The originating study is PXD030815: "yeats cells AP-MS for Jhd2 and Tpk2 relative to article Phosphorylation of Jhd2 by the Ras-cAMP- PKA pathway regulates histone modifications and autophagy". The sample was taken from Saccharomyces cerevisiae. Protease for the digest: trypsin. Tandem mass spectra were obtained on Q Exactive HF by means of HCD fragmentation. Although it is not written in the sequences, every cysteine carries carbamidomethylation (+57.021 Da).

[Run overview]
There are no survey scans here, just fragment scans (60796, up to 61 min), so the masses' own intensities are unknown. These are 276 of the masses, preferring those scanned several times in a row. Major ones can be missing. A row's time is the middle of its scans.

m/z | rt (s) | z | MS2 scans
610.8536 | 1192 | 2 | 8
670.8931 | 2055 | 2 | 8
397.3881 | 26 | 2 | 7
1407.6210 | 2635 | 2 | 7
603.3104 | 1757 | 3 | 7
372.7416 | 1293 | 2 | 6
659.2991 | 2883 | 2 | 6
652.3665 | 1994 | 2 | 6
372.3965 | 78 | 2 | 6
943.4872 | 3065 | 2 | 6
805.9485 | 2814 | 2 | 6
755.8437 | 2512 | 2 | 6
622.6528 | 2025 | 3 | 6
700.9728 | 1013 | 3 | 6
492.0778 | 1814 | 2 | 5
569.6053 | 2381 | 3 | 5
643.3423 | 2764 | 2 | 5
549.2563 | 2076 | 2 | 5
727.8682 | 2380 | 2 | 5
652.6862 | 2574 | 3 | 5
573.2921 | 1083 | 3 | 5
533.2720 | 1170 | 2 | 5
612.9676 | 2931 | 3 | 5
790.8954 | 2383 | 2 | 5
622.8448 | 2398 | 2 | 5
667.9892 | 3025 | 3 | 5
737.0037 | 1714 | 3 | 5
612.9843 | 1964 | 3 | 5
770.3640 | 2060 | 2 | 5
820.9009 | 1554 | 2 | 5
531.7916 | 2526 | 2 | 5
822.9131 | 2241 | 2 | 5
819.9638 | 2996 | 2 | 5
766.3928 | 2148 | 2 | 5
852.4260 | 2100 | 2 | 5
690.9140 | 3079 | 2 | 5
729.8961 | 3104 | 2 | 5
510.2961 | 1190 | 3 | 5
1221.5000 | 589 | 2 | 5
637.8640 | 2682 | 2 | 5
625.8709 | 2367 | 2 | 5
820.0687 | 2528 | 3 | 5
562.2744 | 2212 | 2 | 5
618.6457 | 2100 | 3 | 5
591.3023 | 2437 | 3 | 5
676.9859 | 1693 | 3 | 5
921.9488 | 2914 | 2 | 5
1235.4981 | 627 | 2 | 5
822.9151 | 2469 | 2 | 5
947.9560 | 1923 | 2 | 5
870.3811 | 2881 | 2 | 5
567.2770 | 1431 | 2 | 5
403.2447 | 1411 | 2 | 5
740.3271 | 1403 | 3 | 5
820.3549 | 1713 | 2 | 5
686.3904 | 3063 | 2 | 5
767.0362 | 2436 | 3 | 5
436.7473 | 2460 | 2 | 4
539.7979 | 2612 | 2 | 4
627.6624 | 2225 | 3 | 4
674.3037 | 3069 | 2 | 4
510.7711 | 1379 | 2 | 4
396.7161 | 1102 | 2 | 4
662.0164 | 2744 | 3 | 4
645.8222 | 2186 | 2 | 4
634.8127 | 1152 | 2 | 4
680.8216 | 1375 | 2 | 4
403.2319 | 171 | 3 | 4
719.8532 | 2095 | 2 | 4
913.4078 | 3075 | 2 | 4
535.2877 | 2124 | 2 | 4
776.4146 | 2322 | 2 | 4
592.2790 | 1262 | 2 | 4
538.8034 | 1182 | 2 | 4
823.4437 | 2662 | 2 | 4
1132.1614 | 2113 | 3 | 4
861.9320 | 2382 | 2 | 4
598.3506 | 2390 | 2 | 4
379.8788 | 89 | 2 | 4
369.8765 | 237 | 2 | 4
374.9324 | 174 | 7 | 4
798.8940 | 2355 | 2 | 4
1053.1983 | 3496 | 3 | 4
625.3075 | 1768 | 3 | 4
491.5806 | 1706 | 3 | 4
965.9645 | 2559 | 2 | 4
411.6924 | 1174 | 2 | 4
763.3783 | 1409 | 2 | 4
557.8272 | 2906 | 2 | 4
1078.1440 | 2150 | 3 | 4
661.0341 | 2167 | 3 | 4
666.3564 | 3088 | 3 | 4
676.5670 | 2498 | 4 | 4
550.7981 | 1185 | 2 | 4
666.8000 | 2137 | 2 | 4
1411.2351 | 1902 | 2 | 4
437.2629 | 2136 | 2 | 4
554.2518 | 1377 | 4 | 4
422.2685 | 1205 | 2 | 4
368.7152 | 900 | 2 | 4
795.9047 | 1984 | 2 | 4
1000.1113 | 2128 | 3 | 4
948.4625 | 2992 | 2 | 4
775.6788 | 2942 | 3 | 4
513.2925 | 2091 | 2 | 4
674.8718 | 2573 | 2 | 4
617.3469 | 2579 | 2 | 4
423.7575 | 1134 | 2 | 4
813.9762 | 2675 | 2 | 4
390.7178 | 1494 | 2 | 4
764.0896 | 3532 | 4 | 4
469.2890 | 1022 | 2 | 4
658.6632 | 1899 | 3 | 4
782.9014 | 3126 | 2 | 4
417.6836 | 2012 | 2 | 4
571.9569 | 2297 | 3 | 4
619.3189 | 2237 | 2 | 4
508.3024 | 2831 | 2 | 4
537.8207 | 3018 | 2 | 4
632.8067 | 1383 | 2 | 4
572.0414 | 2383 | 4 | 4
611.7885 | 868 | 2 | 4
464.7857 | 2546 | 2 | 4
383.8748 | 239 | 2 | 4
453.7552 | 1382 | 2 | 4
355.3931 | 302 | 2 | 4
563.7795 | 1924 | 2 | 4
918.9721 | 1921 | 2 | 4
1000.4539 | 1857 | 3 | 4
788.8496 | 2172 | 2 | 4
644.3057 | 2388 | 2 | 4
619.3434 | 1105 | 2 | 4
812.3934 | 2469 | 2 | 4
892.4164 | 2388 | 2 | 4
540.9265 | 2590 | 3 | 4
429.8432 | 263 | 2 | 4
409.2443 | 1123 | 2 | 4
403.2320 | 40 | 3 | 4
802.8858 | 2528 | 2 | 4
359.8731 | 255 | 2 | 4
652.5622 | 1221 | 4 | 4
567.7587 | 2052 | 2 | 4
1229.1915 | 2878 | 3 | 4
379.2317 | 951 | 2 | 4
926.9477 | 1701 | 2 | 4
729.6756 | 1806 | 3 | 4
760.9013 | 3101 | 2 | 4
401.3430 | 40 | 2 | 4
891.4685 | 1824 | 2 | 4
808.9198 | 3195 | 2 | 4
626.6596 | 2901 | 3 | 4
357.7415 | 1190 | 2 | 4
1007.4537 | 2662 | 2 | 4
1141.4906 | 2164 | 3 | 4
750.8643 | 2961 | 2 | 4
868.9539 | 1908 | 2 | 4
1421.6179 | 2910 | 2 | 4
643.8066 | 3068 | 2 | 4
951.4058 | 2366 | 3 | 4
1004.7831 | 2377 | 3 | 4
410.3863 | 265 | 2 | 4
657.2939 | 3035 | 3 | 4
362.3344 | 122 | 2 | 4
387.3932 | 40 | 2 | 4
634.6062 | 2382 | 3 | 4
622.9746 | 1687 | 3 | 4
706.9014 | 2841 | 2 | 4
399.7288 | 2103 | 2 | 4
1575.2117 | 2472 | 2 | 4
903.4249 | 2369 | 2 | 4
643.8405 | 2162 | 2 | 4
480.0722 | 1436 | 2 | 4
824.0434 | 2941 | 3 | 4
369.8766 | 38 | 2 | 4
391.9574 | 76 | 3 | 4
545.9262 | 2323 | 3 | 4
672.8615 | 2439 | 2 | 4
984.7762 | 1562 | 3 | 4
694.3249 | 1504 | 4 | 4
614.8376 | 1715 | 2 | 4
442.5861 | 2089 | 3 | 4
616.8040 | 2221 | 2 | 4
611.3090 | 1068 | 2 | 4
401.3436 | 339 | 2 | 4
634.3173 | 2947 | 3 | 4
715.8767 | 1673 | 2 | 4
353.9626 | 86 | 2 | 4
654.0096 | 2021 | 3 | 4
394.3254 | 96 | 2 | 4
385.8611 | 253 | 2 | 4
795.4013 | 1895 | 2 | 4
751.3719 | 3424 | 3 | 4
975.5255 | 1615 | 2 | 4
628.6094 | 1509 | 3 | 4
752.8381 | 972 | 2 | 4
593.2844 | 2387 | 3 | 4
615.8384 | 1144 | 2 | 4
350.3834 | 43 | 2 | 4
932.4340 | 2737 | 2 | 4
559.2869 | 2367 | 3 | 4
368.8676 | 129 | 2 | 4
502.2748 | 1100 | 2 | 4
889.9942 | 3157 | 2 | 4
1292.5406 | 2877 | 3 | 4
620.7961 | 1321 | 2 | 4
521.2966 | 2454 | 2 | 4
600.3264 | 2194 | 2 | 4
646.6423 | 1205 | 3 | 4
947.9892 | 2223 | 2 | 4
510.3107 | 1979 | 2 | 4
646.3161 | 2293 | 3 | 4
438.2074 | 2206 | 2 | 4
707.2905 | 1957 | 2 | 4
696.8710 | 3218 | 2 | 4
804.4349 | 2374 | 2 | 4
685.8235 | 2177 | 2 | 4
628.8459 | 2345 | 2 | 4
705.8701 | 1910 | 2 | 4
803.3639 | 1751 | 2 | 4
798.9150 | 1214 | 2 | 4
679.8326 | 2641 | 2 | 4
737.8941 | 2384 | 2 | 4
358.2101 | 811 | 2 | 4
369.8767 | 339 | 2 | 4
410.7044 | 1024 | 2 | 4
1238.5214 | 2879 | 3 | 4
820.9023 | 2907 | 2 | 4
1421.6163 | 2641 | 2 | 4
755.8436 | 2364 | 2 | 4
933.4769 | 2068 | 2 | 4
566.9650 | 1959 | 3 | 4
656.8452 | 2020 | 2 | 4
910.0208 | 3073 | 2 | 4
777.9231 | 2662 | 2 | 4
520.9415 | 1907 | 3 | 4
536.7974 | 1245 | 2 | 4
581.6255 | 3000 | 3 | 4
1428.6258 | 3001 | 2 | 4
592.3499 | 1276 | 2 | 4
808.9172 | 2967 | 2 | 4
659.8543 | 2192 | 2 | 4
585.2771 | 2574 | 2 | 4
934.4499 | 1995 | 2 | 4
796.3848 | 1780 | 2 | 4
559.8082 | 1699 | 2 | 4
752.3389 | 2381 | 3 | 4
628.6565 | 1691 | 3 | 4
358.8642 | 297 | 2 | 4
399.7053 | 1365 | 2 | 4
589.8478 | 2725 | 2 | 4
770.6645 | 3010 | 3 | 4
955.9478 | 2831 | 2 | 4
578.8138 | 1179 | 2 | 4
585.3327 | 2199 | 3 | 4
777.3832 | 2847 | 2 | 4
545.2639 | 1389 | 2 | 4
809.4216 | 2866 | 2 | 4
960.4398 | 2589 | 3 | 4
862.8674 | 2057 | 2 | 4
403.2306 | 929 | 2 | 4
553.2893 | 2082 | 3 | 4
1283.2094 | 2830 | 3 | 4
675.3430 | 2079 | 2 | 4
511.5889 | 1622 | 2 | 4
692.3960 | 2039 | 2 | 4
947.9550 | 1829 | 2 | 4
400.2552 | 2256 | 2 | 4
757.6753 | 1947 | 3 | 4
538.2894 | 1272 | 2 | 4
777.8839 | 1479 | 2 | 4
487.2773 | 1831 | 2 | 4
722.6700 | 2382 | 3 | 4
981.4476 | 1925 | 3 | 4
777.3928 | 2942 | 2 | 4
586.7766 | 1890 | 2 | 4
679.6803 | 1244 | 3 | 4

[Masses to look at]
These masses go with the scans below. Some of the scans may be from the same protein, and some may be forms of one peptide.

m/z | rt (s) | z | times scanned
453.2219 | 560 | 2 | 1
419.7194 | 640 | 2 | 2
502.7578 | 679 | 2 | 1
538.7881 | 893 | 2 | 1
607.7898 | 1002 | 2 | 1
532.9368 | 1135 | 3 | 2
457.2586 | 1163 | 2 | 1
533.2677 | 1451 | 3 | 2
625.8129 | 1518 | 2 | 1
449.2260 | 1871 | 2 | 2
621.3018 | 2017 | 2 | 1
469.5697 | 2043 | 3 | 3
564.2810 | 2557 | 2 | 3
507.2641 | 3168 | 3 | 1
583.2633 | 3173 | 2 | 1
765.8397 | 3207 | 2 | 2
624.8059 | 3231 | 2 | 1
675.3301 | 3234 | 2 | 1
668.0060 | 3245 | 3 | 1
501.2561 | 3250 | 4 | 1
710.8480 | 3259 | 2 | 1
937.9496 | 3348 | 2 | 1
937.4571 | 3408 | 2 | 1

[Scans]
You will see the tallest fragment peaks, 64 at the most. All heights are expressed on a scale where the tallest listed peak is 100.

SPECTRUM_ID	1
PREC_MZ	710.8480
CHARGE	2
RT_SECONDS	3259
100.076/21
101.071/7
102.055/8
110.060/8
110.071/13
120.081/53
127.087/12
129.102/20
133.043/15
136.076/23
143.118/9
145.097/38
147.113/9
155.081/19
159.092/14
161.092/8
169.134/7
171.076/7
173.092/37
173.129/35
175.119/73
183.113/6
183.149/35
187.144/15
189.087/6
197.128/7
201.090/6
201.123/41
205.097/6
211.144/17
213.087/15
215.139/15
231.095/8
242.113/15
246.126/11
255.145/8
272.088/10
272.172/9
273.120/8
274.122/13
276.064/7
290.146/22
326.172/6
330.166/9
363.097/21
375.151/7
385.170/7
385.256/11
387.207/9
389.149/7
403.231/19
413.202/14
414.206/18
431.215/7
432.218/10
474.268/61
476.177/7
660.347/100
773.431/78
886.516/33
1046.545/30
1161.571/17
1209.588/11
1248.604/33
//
Shortlist:
  ATSDCLLWALDR (confident, 99%)
Matched peaks: C(cam) immonium (133.043), a2 (145.097), b2-H2O (155.081), W immonium (159.092), int(TS-CO) (161.092), int(TS-H2O) (171.076), b2 (173.092), y1 (175.119), int(TS) (189.087), b3-H2O (242.113), int(CL-CO) (246.126), y2-NH3 (273.120), int(CL) (274.122), int(DC) (276.064), y2 (290.146), int(SDC) (363.097), b4 (375.151), int(CLL) (387.207), int(DCL) (389.149), y3 (403.231), y4 (474.268), y5 (660.347), y6 (773.431), y7 (886.516), y8 (1046.545), y9 (1161.571), y10 (1248.604)

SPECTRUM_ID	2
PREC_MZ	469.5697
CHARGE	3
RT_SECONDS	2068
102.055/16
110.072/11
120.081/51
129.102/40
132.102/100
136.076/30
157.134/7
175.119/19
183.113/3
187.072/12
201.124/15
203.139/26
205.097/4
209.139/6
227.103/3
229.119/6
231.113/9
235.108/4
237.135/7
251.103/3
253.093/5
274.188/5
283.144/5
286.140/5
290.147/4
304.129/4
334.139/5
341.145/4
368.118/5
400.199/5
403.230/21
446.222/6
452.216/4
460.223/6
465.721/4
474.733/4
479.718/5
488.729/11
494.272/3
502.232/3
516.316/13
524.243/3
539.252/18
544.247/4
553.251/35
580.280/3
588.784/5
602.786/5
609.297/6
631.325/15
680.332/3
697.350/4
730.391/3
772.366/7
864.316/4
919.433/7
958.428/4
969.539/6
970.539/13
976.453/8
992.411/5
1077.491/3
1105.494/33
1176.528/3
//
Shortlist:
  LKDHDYFGEVAL (confident, 98%)
Matched peaks: E immonium (102.055), H immonium (110.072), F immonium (120.081), y1 (132.102), Y immonium (136.076), int(GE) (187.072), int(EV-CO) (201.124), y2 (203.139), int(FG) (205.097), int(EV) (229.119), int(DH) (253.093), int(GEV) (286.140), int(FGE) (334.139), int(DHD) (368.118), b7++ (460.223), b8++ (488.729), b4 (494.272), b9-H2O++ (544.247), b9++ (553.251), b10++ (602.786), b5 (609.297), b6 (772.366), b7 (919.433), b8 (976.453), b9 (1105.494)

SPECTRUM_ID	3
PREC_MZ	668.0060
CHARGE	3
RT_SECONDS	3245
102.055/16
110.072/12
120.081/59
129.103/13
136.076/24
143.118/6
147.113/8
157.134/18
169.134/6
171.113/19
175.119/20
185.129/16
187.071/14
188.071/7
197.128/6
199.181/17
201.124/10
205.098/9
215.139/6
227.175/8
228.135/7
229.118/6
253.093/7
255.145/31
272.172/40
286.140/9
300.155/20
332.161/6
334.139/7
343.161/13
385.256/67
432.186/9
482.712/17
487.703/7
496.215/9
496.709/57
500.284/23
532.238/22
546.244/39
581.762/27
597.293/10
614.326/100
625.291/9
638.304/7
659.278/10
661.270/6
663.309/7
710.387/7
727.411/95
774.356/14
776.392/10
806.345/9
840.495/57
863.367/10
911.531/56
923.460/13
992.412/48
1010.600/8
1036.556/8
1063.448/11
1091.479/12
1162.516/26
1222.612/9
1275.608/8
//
Shortlist:
  KDHDYFGEVALLNDLPR (confident, 99%)
Matched peaks: E immonium (102.055), H immonium (110.072), F immonium (120.081), Y immonium (136.076), int(VA-CO) (143.118), int(AL-CO) (157.134), int(VA) (171.113), y1 (175.119), int(AL) (185.129), int(GE) (187.071), int(LL-CO) (199.181), int(EV-CO) (201.124), int(FG) (205.098), int(LL) (227.175), int(LN) (228.135), int(EV) (229.118), int(DH) (253.093), y2-NH3 (255.145), y2 (272.172), int(GEV) (286.140), int(EVA) (300.155), int(FGE) (334.139), int(LND) (343.161), y3 (385.256), b7++ (432.186), b8-H2O++ (487.703), b4 (496.215), b8++ (496.709), y4 (500.284), b9++ (546.244), b10++ (581.762), y5 (614.326), b11++ (638.304), b5 (659.278), y6-NH3 (710.387), y6 (727.411), b6 (806.345), y7 (840.495), b7 (863.367), y8 (911.531), b8 (992.412), y9 (1010.600), b9 (1091.479), b10 (1162.516), b11 (1275.608)

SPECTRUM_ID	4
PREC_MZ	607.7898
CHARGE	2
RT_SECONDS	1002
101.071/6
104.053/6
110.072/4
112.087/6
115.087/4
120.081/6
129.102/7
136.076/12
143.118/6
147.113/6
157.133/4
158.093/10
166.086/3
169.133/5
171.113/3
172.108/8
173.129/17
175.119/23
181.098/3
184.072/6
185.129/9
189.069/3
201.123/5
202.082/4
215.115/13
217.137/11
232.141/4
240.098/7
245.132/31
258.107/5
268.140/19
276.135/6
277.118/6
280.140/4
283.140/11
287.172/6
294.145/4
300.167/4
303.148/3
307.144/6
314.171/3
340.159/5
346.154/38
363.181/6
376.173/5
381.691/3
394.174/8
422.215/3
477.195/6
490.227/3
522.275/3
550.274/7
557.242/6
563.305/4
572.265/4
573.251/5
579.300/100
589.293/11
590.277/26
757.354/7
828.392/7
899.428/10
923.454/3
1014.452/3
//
Shortlist:
  TVDFYVNDNK (leaning, 70%)
Matched peaks: F immonium (120.081), y1-H2O (129.102), Y immonium (136.076), y1 (147.113), a2 (173.129), b2 (201.123), y4 (490.227), y5-NH3 (572.265), y5 (589.293), y7 (899.428), y8 (1014.452)

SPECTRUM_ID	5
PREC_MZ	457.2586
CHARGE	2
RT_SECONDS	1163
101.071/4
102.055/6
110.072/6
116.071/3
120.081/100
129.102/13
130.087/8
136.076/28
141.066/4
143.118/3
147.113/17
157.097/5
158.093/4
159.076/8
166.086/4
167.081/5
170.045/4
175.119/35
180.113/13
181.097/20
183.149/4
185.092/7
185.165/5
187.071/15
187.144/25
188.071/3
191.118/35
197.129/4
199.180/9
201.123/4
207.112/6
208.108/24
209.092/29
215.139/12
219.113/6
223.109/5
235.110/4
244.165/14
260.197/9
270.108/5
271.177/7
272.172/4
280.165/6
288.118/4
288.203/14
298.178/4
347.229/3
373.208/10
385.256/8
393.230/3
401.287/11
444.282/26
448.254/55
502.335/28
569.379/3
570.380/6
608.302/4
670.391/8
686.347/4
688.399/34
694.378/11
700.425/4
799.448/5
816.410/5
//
Shortlist:
  QPGETIIR (confident, 99%)
Matched peaks: a1 (101.071), E immonium (102.055), y1-NH3 (158.093), y1 (175.119), b2-H2O (208.108), b2-NH3 (209.092), int(GET-H2O) (270.108), y2-NH3 (271.177), int(GET) (288.118), y2 (288.203), y7++ (393.230), y3 (401.287), precursor-H2O++ (448.254), y4 (502.335), b6-H2O (608.302), y6-H2O (670.391), y6 (688.399)

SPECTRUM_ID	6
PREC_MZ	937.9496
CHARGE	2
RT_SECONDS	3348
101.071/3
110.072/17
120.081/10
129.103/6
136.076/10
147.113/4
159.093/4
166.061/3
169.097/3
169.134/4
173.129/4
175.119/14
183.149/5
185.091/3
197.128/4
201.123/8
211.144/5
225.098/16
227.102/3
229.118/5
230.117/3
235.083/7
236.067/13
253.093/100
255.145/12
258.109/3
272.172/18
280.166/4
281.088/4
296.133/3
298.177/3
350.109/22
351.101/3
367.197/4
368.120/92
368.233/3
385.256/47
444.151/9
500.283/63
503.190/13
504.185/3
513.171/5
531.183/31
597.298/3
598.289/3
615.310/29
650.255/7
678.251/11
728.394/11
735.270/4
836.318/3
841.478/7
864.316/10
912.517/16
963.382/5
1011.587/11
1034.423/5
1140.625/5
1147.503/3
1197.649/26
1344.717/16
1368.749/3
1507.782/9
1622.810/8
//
Relative to scan 3, the neutral mass is about 127.11 Da lighter. Shared peaks include that scan's y1, y2, y3 and y4.
Shortlist:
  DHDYFGEVALLN[Deamidated]DLPR (confident, 99%)
Matched peaks: H immonium (110.072), F immonium (120.081), Y immonium (136.076), y1 (175.119), int(LP-CO) (183.149), int(EV-CO) (201.123), int(LP) (211.144), a2 (225.098), int(EV) (229.118), b2-H2O (235.083), b2 (253.093), y2-NH3 (255.145), y2 (272.172), b3-H2O (350.109), b3 (368.120), y3-NH3 (368.233), y3 (385.256), y4 (500.283), a4 (503.190), b4-H2O (513.171), b4 (531.183), y5-H2O (597.298), y5-NH3 (598.289), y5 (615.310), a5 (650.255), b5 (678.251), y6 (728.394), b6 (735.270), a7 (836.318), y7 (841.478), b7 (864.316), y8 (912.517), b8 (963.382), y9 (1011.587), b9 (1034.423), y10 (1140.625), b10 (1147.503), y11 (1197.649), y12 (1344.717), y13 (1507.782), y14 (1622.810)

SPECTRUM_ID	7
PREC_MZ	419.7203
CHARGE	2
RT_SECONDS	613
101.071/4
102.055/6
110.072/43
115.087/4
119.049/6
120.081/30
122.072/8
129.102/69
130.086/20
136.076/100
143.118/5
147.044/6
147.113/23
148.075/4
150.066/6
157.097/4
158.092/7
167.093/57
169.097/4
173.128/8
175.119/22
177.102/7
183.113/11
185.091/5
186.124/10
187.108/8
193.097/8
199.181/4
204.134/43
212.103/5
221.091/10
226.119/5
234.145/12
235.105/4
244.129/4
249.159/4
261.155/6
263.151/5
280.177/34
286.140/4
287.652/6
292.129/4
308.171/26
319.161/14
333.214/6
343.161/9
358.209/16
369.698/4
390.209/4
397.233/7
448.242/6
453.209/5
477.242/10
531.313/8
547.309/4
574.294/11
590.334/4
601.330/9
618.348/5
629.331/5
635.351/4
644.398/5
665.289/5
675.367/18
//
Shortlist:
  YGAVDVSK (confident, 99%)
Matched peaks: y1-H2O (129.102), y1-NH3 (130.086), Y immonium (136.076), y1 (147.113), a2 (193.097), b2 (221.091), y2 (234.145), int(AVD) (286.140), b3 (292.129), y3 (333.214), int(GAVD) (343.161), y4 (448.242), y5 (547.309), y6 (618.348), y7 (675.367)

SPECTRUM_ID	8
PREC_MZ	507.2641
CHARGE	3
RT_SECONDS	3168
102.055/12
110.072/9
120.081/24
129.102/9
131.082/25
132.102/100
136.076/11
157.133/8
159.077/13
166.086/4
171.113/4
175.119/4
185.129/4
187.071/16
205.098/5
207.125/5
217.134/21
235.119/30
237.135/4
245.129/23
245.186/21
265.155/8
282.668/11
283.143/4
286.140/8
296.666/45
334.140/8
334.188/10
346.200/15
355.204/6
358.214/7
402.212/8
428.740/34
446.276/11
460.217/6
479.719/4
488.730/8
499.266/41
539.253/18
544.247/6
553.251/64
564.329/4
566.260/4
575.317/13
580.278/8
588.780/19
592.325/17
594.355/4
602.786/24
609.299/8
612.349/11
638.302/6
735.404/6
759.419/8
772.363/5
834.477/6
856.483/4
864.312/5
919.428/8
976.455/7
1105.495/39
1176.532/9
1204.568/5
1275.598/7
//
Relative to scan 2, this peptide measures about 113.08 Da heavier. Recurring here: scan 2's b7, b7++, b8, b8++, b9, b9++, b10++ and y1.
Shortlist:
  LKDHDYFGEVALL (confident, 99%)
Matched peaks: E immonium (102.055), H immonium (110.072), F immonium (120.081), y1 (132.102), Y immonium (136.076), int(AL-CO) (157.133), int(GE-CO) (159.077), int(VA) (171.113), int(AL) (185.129), int(GE) (187.071), int(FG) (205.098), y2 (245.186), int(GEV) (286.140), int(FGE) (334.140), b7++ (460.217), b8++ (488.730), b9-H2O++ (544.247), b9++ (553.251), b10++ (602.786), b5 (609.299), b11++ (638.302), b6 (772.363), b7 (919.428), b8 (976.455), b9 (1105.495), b10 (1204.568), b11 (1275.598)

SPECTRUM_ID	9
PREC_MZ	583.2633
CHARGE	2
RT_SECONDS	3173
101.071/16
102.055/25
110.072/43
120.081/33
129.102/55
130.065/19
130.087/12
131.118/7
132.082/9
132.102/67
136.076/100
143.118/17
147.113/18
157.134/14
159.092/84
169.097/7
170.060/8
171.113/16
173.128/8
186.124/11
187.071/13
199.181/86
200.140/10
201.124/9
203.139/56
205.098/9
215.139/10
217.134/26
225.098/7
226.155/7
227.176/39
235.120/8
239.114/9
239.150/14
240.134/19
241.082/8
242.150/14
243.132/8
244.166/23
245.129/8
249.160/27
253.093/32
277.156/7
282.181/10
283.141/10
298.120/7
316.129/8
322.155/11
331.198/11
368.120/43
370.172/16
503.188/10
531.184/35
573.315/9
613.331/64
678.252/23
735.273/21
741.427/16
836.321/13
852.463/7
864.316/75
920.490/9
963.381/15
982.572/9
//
Against scan 2, this peptide measures about 241.18 Da lighter. Recurring here: that scan's y1 and y2. Moved by the same mass: scan 2's b4 to 253.093 (b2 here), b5 to 368.120 (b3 here), b6 to 531.184 (b4 here), b7 to 678.252 (b5 here), b8 to 735.273 (b6 here).
Shortlist:
  DHDYFGEVAL (confident, 99%)
Matched peaks: E immonium (102.055), H immonium (110.072), F immonium (120.081), y1 (132.102), Y immonium (136.076), y2 (203.139), a2 (225.098), b2 (253.093), b3 (368.120), a4 (503.188), b4 (531.184), b5 (678.252), b6 (735.273), a7 (836.321), b7 (864.316), b8 (963.381)

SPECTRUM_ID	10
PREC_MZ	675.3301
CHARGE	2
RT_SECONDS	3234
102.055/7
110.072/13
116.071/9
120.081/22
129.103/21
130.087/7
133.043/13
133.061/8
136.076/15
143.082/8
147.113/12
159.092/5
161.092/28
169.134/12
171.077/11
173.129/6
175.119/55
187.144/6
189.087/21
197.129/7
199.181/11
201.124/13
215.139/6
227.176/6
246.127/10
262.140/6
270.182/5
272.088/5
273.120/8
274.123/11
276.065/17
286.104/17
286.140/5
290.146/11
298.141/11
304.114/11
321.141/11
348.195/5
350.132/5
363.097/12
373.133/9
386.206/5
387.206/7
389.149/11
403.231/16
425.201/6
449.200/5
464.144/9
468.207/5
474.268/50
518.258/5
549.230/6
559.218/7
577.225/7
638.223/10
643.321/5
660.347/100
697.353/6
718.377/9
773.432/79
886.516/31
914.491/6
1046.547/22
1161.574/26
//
Against scan 1, the neutral mass is about 71.04 Da lighter. Recurring here: scan 1's y2, y3, y4, y5, y6, y7, y8 and y9. Shifted by that mass: scan 1's b4 to 304.114 (b3 here).
Shortlist:
  TSDCLLWALDR (confident, 99%)
Matched peaks: C(cam) immonium (133.043), W immonium (159.092), a2 (161.092), b2-H2O (171.077), y1 (175.119), b2 (189.087), int(LL-CO) (199.181), int(LL) (227.176), int(CL-CO) (246.127), y2-NH3 (273.120), int(CL) (274.123), int(DC) (276.065), b3-H2O (286.104), y2 (290.146), b3 (304.114), int(SDC) (363.097), y3-NH3 (386.206), int(CLL) (387.206), int(DCL) (389.149), y3 (403.231), b4 (464.144), y4 (474.268), a5 (549.230), b5-H2O (559.218), b5 (577.225), y5-NH3 (643.321), y5 (660.347), y6 (773.432), y7 (886.516), y8 (1046.547), y9 (1161.574)

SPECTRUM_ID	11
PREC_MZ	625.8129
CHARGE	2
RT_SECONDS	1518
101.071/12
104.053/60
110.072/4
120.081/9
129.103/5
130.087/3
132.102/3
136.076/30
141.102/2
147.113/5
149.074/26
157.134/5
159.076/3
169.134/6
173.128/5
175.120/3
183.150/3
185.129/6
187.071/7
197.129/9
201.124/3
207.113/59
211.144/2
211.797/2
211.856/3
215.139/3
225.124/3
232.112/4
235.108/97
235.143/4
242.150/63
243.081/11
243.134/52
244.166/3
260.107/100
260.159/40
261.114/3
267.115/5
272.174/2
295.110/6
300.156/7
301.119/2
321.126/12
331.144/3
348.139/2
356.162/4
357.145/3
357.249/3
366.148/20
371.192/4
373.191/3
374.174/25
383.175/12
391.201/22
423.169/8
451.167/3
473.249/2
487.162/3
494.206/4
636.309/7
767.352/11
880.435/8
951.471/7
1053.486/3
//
Shortlist:
  GELALMYNSPR (fairly confident, 85%)
Matched peaks: M immonium (104.053), Y immonium (136.076), a2 (159.076), y1 (175.120), b2 (187.071), y2 (272.174), b3 (300.156), b4 (371.192), y4 (473.249), y5 (636.309), y6 (767.352), y7 (880.435), y8 (951.471)

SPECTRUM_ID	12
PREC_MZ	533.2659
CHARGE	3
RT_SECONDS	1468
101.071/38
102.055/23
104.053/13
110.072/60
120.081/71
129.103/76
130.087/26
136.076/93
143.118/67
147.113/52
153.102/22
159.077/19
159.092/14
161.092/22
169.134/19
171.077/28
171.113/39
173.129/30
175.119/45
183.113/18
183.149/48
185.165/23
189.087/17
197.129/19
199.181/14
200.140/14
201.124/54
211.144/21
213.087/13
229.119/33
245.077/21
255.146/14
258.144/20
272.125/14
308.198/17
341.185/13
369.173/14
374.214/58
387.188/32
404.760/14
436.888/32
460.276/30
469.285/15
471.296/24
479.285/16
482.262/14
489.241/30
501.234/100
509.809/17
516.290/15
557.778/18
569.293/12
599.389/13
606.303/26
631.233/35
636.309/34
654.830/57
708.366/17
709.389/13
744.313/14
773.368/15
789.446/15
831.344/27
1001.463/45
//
Shortlist:
  TSTPPLPMHFN[Deamidated]AQR (confident, 99%)
Matched peaks: Q immonium (101.071), M immonium (104.053), H immonium (110.072), F immonium (120.081), a2 (161.092), b2-H2O (171.077), y1 (175.119), b2 (189.087), b3-H2O (272.125), int(PPL) (308.198), b4-H2O (369.173), y3 (374.214), b4 (387.188), y11+++ (436.888), y4 (489.241), y8++ (501.234), y9++ (557.778), y10++ (606.303), y5 (636.309), y11++ (654.830), y6 (773.368), y8 (1001.463)

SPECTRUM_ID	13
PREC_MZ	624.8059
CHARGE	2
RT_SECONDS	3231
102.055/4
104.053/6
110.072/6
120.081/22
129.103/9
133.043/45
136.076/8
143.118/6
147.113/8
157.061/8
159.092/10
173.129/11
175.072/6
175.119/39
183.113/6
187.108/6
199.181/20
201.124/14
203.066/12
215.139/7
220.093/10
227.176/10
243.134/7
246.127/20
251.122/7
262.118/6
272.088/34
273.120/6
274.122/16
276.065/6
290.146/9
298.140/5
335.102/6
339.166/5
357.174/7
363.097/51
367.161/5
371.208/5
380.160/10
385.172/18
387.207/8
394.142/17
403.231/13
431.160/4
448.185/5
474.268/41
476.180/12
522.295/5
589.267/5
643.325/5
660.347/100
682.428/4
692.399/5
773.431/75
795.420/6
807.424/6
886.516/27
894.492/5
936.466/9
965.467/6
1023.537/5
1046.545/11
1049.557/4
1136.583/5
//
Relative to scan 10, this peptide measures about 101.05 Da lighter. The peaks in common include scan 10's y1, y2, y3, y4, y5, y6, y7 and y8. Moved by the same mass: scan 10's b3 to 203.066 (b2 here), b4 to 363.097 (b3 here), b5 to 476.180 (b4 here).
Shortlist:
  SDCLLWALDR (confident, 99%)
Matched peaks: C(cam) immonium (133.043), W immonium (159.092), a2 (175.072), y1 (175.119), int(LL-CO) (199.181), b2 (203.066), int(LL) (227.176), int(CL-CO) (246.127), y2-NH3 (273.120), int(CL) (274.122), int(DC) (276.065), y2 (290.146), a3 (335.102), b3 (363.097), int(LWA) (371.208), int(CLL) (387.207), y3 (403.231), a4 (448.185), y4 (474.268), b4 (476.180), b5 (589.267), y5-NH3 (643.325), y5 (660.347), y6 (773.431), y7 (886.516), y8 (1046.545)

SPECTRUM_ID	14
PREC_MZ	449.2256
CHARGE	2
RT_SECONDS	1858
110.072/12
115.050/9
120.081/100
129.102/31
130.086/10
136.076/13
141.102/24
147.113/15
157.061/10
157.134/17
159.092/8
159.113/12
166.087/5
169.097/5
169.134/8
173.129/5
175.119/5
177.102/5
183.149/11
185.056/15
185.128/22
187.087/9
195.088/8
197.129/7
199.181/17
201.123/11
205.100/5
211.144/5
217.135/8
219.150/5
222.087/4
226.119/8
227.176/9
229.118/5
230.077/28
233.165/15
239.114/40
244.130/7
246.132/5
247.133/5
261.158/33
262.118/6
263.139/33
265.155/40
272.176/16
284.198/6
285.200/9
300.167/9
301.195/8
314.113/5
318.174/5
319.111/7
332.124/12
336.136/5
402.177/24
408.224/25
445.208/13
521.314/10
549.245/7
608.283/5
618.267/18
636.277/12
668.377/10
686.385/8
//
Shortlist:
  NN[Deamidated]FLFNK (leaning, 70%)
  N[Deamidated]NFLFNK (doubtful, 30%)
Matched peaks (first sequence): F immonium (120.081), y1-H2O (129.102), y1-NH3 (130.086), y1 (147.113), b2 (230.077), y2-NH3 (244.130), y2 (261.158), y3 (408.224), y4 (521.314), y5 (668.377)

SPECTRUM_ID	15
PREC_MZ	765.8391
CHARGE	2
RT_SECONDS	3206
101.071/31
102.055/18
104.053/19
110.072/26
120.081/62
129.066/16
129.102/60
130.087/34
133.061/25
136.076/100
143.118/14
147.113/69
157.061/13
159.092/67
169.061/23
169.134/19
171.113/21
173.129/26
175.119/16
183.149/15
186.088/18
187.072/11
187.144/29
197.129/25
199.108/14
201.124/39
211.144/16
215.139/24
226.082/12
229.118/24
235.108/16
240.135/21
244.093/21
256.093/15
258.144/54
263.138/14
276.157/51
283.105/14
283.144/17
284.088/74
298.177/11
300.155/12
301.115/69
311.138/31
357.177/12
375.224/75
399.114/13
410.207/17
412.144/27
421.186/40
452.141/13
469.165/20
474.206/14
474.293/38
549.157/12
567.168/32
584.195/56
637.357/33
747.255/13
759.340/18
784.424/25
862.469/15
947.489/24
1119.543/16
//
Shortlist:
  [Gln->pyro-Glu]-QGDQGDYFYVVEK (confident, 99%)
Matched peaks: Q immonium (101.071), E immonium (102.055), F immonium (120.081), y1-H2O (129.102), y1-NH3 (130.087), Y immonium (136.076), y1 (147.113), b2 (169.061), int(QG) (186.088), int(VE-CO) (201.124), int(VE) (229.118), int(DQ) (244.093), a3 (256.093), y2-H2O (258.144), int(YV) (263.138), y2 (276.157), int(YF-CO) (283.144), b3 (284.088), int(GDQ) (301.115), int(YF) (311.138), y3 (375.224), int(FYV) (410.207), b4 (412.144), b5-NH3 (452.141), b5 (469.165), int(YFY) (474.206), y4 (474.293), b6-NH3 (567.168), b6 (584.195), y5 (637.357), b7 (747.255), y6 (784.424), y7 (947.489), y9 (1119.543)

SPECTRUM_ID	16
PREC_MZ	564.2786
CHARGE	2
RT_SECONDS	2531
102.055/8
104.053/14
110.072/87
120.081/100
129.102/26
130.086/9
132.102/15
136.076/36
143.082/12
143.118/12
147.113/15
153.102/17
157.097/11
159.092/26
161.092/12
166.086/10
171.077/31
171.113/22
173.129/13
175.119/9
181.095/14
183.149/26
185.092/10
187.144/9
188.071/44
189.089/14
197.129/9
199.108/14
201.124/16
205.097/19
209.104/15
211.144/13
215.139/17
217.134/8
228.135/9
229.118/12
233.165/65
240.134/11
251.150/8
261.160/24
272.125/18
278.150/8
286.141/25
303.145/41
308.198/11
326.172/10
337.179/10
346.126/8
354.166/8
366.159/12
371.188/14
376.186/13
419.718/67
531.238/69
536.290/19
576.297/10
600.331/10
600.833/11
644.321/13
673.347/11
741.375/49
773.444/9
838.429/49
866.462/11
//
Against scan 12, this peptide measures about 470.23 Da lighter. The peaks in common include that scan's b2. Shifted by that mass, divided by the ion's charge: that scan's y8 to 531.238 (y4 here), y10++ to 371.188 (y6++ here), y11++ to 419.718 (y7++ here).
Shortlist:
  TSTPPLPMHF (confident, 99%)
Matched peaks: M immonium (104.053), H immonium (110.072), F immonium (120.081), a2 (161.092), y1 (166.086), b2-H2O (171.077), int(TP-CO) (171.113), int(PL-CO) (183.149), b2 (189.089), int(TP) (199.108), int(PL) (211.144), b3-H2O (272.125), int(STP) (286.141), y2 (303.145), int(PPL) (308.198), int(PMH) (366.159), y6++ (371.188), y7++ (419.718), y4 (531.238), int(PPLPM) (536.290), int(PLPMH) (576.297), y5 (644.321), int(PPLPMH) (673.347), y6 (741.375), y7 (838.429)

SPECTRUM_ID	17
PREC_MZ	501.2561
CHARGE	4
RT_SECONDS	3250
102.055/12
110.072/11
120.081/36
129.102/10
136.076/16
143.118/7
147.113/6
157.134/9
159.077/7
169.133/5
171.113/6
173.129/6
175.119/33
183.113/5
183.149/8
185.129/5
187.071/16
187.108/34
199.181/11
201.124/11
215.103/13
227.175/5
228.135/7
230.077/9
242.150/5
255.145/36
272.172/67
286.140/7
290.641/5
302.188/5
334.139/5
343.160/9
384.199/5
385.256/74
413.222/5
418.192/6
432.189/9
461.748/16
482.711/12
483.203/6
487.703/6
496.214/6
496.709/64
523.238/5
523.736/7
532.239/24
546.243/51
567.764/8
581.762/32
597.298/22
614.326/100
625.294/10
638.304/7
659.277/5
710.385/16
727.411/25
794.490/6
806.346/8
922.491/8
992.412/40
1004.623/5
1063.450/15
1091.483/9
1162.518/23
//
The same neutral mass as scan 3, at another charge and at about the same time. Shared peaks include that scan's b10, b10++, b11++, y1, y2, y3, y5 and y6.
Shortlist:
  KDHDYFGEVALLNDLPR (confident, 99%)
Matched peaks: E immonium (102.055), H immonium (110.072), F immonium (120.081), Y immonium (136.076), int(VA-CO) (143.118), int(AL-CO) (157.134), int(GE-CO) (159.077), int(VA) (171.113), y1 (175.119), int(AL) (185.129), int(GE) (187.071), int(LL-CO) (199.181), int(LL) (227.175), int(LN) (228.135), int(ND) (230.077), y2-NH3 (255.145), y2 (272.172), int(GEV) (286.140), int(FGE) (334.139), int(LND) (343.160), y3 (385.256), b7++ (432.189), b8-H2O++ (487.703), b4 (496.214), b8++ (496.709), b9++ (546.243), b10++ (581.762), y5-NH3 (597.298), y5 (614.326), b11++ (638.304), b5 (659.277), y6-NH3 (710.385), y6 (727.411), b6 (806.346), b8 (992.412), b9 (1091.483), b10 (1162.518)

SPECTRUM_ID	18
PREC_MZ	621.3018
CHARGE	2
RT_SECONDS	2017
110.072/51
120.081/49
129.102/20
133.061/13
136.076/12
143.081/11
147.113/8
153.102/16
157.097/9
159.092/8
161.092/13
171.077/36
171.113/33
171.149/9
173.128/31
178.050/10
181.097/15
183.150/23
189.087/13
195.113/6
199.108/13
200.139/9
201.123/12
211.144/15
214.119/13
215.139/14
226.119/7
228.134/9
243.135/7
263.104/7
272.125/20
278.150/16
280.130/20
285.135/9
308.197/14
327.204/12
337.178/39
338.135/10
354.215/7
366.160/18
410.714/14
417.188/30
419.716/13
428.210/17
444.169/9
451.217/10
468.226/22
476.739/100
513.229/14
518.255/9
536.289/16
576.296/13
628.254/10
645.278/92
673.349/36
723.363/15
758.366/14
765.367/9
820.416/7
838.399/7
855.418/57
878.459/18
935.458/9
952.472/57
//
Against scan 16, the neutral mass is about 114.05 Da heavier. Shared peaks include that scan's b2. Shifted by that mass: scan 16's y1 to 280.130 (y2 here), y2 to 417.188 (y3 here), y4 to 645.278 (y5 here), y5 to 758.366 (y6 here), y6 to 855.418 (y7 here).
Shortlist:
  TSTPPLPMHFN (confident, 99%)
Matched peaks: H immonium (110.072), F immonium (120.081), y1 (133.061), a2 (161.092), b2-H2O (171.077), int(TP-CO) (171.113), int(TP-H2O) (181.097), int(PL-CO) (183.150), b2 (189.087), int(PP) (195.113), int(TP) (199.108), int(PL) (211.144), y2-NH3 (263.104), b3-H2O (272.125), y2 (280.130), int(HF) (285.135), int(PPL) (308.197), int(PMH) (366.160), y3 (417.188), y7++ (428.210), y8-NH3++ (468.226), y8++ (476.739), int(PMHF) (513.229), y9-H2O++ (518.255), int(PPLPM) (536.289), int(PLPMH) (576.296), y5-NH3 (628.254), y5 (645.278), int(PPLPMH) (673.349), int(PLPMHF) (723.363), y6 (758.366), y7-NH3 (838.399), y7 (855.418), y8 (952.472)

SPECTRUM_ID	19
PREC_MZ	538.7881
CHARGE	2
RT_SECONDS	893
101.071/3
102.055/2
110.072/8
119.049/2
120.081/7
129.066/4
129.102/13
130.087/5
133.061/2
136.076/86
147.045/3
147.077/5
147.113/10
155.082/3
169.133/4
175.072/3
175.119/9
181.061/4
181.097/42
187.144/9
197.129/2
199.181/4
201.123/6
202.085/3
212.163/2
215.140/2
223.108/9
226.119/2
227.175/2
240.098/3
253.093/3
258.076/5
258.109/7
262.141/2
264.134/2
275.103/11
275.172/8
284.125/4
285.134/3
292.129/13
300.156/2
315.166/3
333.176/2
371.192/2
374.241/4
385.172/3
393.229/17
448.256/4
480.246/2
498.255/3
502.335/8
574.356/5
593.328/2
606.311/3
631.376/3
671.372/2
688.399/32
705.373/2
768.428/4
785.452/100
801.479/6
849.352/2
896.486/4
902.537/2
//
Compared with scan 5, the neutral mass is about 163.06 Da heavier. Shared peaks include that scan's y1, y4, y6 and y7++.
Shortlist:
  YQPGETIIR (confident, 99%)
Matched peaks: Q immonium (101.071), E immonium (102.055), Y immonium (136.076), int(PG) (155.082), y1 (175.119), int(TI-CO) (187.144), int(TI-H2O) (197.129), int(II-CO) (199.181), int(TI) (215.140), int(QP) (226.119), int(II) (227.175), a2 (264.134), b2-NH3 (275.103), int(PGE) (284.125), b2 (292.129), int(PGET) (385.172), y7++ (393.229), y8-H2O++ (448.256), int(PGETI) (498.255), y4 (502.335), y5 (631.376), y6-NH3 (671.372), y6 (688.399), y7-NH3 (768.428), y7 (785.452), y8-NH3 (896.486)

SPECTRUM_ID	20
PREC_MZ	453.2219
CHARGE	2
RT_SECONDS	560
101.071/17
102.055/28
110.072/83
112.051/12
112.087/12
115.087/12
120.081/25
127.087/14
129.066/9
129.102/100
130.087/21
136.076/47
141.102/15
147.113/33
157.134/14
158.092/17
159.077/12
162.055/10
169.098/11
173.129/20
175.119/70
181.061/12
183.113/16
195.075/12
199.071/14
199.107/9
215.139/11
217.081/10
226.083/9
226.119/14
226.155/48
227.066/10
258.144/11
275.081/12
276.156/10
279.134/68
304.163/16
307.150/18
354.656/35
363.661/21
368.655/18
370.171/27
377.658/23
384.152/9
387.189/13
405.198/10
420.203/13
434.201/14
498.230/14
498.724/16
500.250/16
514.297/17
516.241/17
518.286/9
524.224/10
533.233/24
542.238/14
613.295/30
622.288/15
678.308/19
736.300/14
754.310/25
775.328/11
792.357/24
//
Shortlist:
  INCLEEK (fairly confident, 90%)
Matched peaks: E immonium (102.055), y1-H2O (129.102), y1-NH3 (130.087), y1 (147.113), y2-H2O (258.144), y2 (276.156), y3-H2O (387.189), y3 (405.198), y4 (518.286), y5 (678.308), y6-NH3 (775.328), y6 (792.357)

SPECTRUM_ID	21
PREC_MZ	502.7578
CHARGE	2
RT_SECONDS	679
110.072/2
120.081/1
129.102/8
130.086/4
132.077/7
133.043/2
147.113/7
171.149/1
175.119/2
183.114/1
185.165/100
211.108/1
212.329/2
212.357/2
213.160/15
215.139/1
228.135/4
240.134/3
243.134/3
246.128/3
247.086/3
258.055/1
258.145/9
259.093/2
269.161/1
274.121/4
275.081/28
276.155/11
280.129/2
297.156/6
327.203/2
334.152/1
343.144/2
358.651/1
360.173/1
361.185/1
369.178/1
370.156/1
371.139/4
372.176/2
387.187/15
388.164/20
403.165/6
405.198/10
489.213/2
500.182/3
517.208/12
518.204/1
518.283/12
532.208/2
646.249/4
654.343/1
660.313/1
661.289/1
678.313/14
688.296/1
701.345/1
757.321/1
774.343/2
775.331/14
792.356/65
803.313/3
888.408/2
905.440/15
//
Against scan 20, this peptide measures about 99.07 Da heavier. The peaks in common include scan 20's y1, y2, y3, y4, y5 and y6.
Shortlist:
  VINCLEEK (confident, 99%)
Matched peaks: y1-H2O (129.102), y1-NH3 (130.086), C(cam) immonium (133.043), y1 (147.113), a2 (185.165), b2 (213.160), int(LE-CO) (215.139), int(IN) (228.135), int(LE) (243.134), int(CL-CO) (246.128), int(NC-CO) (247.086), y2-H2O (258.145), int(EE) (259.093), int(CL) (274.121), int(NC) (275.081), y2 (276.155), b3 (327.203), int(LEE) (372.176), y3-H2O (387.187), int(INC) (388.164), int(CLE) (403.165), y3 (405.198), int(NCLE) (517.208), y4 (518.283), int(CLEE) (532.208), y5-NH3 (661.289), y5 (678.313), y6-H2O (774.343), y6-NH3 (775.331), y6 (792.356), y7-NH3 (888.408), y7 (905.440)

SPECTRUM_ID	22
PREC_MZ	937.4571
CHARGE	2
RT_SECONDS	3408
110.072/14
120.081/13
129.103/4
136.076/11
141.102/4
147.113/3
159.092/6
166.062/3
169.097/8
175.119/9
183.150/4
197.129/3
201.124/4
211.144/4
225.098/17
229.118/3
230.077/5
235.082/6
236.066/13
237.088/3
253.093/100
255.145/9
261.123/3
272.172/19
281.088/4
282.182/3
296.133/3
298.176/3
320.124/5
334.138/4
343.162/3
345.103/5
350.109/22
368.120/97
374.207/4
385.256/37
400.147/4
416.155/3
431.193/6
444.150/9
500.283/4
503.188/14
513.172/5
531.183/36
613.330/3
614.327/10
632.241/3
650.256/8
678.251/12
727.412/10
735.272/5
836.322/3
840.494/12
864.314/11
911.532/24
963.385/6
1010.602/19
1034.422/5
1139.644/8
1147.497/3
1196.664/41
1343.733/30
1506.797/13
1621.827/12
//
Relative to scan 6, the neutral mass is about 0.99 Da lighter. Shared peaks include that scan's b7, b8, b9, b10, y1, y2, y3 and y4. Shifted by that mass: that scan's y5 to 614.327, y6 to 727.412, y7 to 840.494, y8 to 911.532, y9 to 1010.602.
Shortlist:
  DHDYFGEVALLNDLPR (confident, 99%)
Matched peaks: H immonium (110.072), F immonium (120.081), Y immonium (136.076), y1 (175.119), int(LP-CO) (183.150), int(EV-CO) (201.124), int(LP) (211.144), a2 (225.098), int(EV) (229.118), int(ND) (230.077), b2-H2O (235.082), b2 (253.093), y2-NH3 (255.145), y2 (272.172), int(FGE) (334.138), int(LND) (343.162), b3-H2O (350.109), b3 (368.120), y3 (385.256), int(HDY) (416.155), y4 (500.283), a4 (503.188), b4-H2O (513.172), b4 (531.183), y5 (614.327), a5 (650.256), b5 (678.251), y6 (727.412), b6 (735.272), a7 (836.322), y7 (840.494), b7 (864.314), y8 (911.532), b8 (963.385), y9 (1010.602), b9 (1034.422), y10 (1139.644), b10 (1147.497), y11 (1196.664), y12 (1343.733), y13 (1506.797), y14 (1621.827)

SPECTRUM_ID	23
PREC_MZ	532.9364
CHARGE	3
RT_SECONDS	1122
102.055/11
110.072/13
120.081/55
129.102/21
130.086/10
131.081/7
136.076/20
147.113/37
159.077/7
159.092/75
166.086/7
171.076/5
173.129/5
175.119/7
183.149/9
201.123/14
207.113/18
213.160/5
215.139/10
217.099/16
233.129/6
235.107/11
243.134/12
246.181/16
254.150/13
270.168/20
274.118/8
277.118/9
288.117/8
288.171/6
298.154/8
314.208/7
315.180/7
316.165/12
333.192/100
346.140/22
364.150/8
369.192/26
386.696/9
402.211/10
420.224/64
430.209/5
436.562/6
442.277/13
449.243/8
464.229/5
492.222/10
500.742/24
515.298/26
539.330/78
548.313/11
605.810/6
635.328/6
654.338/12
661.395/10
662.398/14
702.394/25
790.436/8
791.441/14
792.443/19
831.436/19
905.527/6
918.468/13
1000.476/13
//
Relative to scan 12, this peptide measures about 0.99 Da lighter. Shared peaks include that scan's y1. Moved by the same mass, divided by the ion's charge: that scan's y5 to 635.328, y8 to 1000.476, y8++ to 500.742, y10++ to 605.810, y11++ to 654.338.
Shortlist:
  TSTPPLPMHFNAQR (fairly confident, 90%)
Matched peaks: H immonium (110.072), F immonium (120.081), b2-H2O (171.076), y1 (175.119), y6++ (386.696), y11+++ (436.562), y8-NH3++ (492.222), y8++ (500.742), y10++ (605.810), y5 (635.328), y11++ (654.338), y8 (1000.476)

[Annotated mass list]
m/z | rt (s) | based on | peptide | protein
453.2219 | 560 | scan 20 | INCLEEK | BCY1
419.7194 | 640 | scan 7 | YGAVDVSK | BCY1
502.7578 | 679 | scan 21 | VINCLEEK | BCY1
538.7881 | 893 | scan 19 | YQPGETIIR | BCY1
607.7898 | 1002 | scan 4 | TVDFYVNDNK (uncertain) | BCY1, if the peptide is right
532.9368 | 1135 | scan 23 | TSTPPLPMHFNAQR | BCY1
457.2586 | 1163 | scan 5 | QPGETIIR | BCY1
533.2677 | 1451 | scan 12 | TSTPPLPMHFN[Deamidated]AQR | BCY1
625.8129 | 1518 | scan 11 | GELALMYNSPR | BCY1
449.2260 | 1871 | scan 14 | NN[Deamidated]FLFNK (site uncertain) | BCY1
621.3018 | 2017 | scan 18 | TSTPPLPMHFN | BCY1
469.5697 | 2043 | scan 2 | LKDHDYFGEVAL | BCY1
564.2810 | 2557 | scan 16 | TSTPPLPMHF | BCY1
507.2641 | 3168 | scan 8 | LKDHDYFGEVALL | BCY1
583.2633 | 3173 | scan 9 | DHDYFGEVAL | BCY1
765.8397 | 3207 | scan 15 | [Gln->pyro-Glu]-QGDQGDYFYVVEK | BCY1
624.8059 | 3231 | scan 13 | SDCLLWALDR | BCY1
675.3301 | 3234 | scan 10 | TSDCLLWALDR | BCY1
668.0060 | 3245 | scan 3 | KDHDYFGEVALLNDLPR | BCY1
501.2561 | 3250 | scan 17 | KDHDYFGEVALLNDLPR | BCY1
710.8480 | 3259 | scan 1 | ATSDCLLWALDR | BCY1
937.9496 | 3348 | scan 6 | DHDYFGEVALLN[Deamidated]DLPR | BCY1
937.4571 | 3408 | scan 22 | DHDYFGEVALLNDLPR | BCY1

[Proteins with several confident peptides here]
- Scans 1, 2, 3, 5, 6, 7, 8, 9, 10, 11, 12, 13, 14, 15, 16, 17, 18, 19, 20, 21, 22 and 23: 19 peptides of cAMP-dependent protein kinase regulatory subunit (BCY1, P07278). These scans cover residues 129-142, 181-187, 196-203, 214-226, 248-258, 264-275, 323-331, 344-351 and 360-377 of its 416 residues. Scan 4 may belong here too.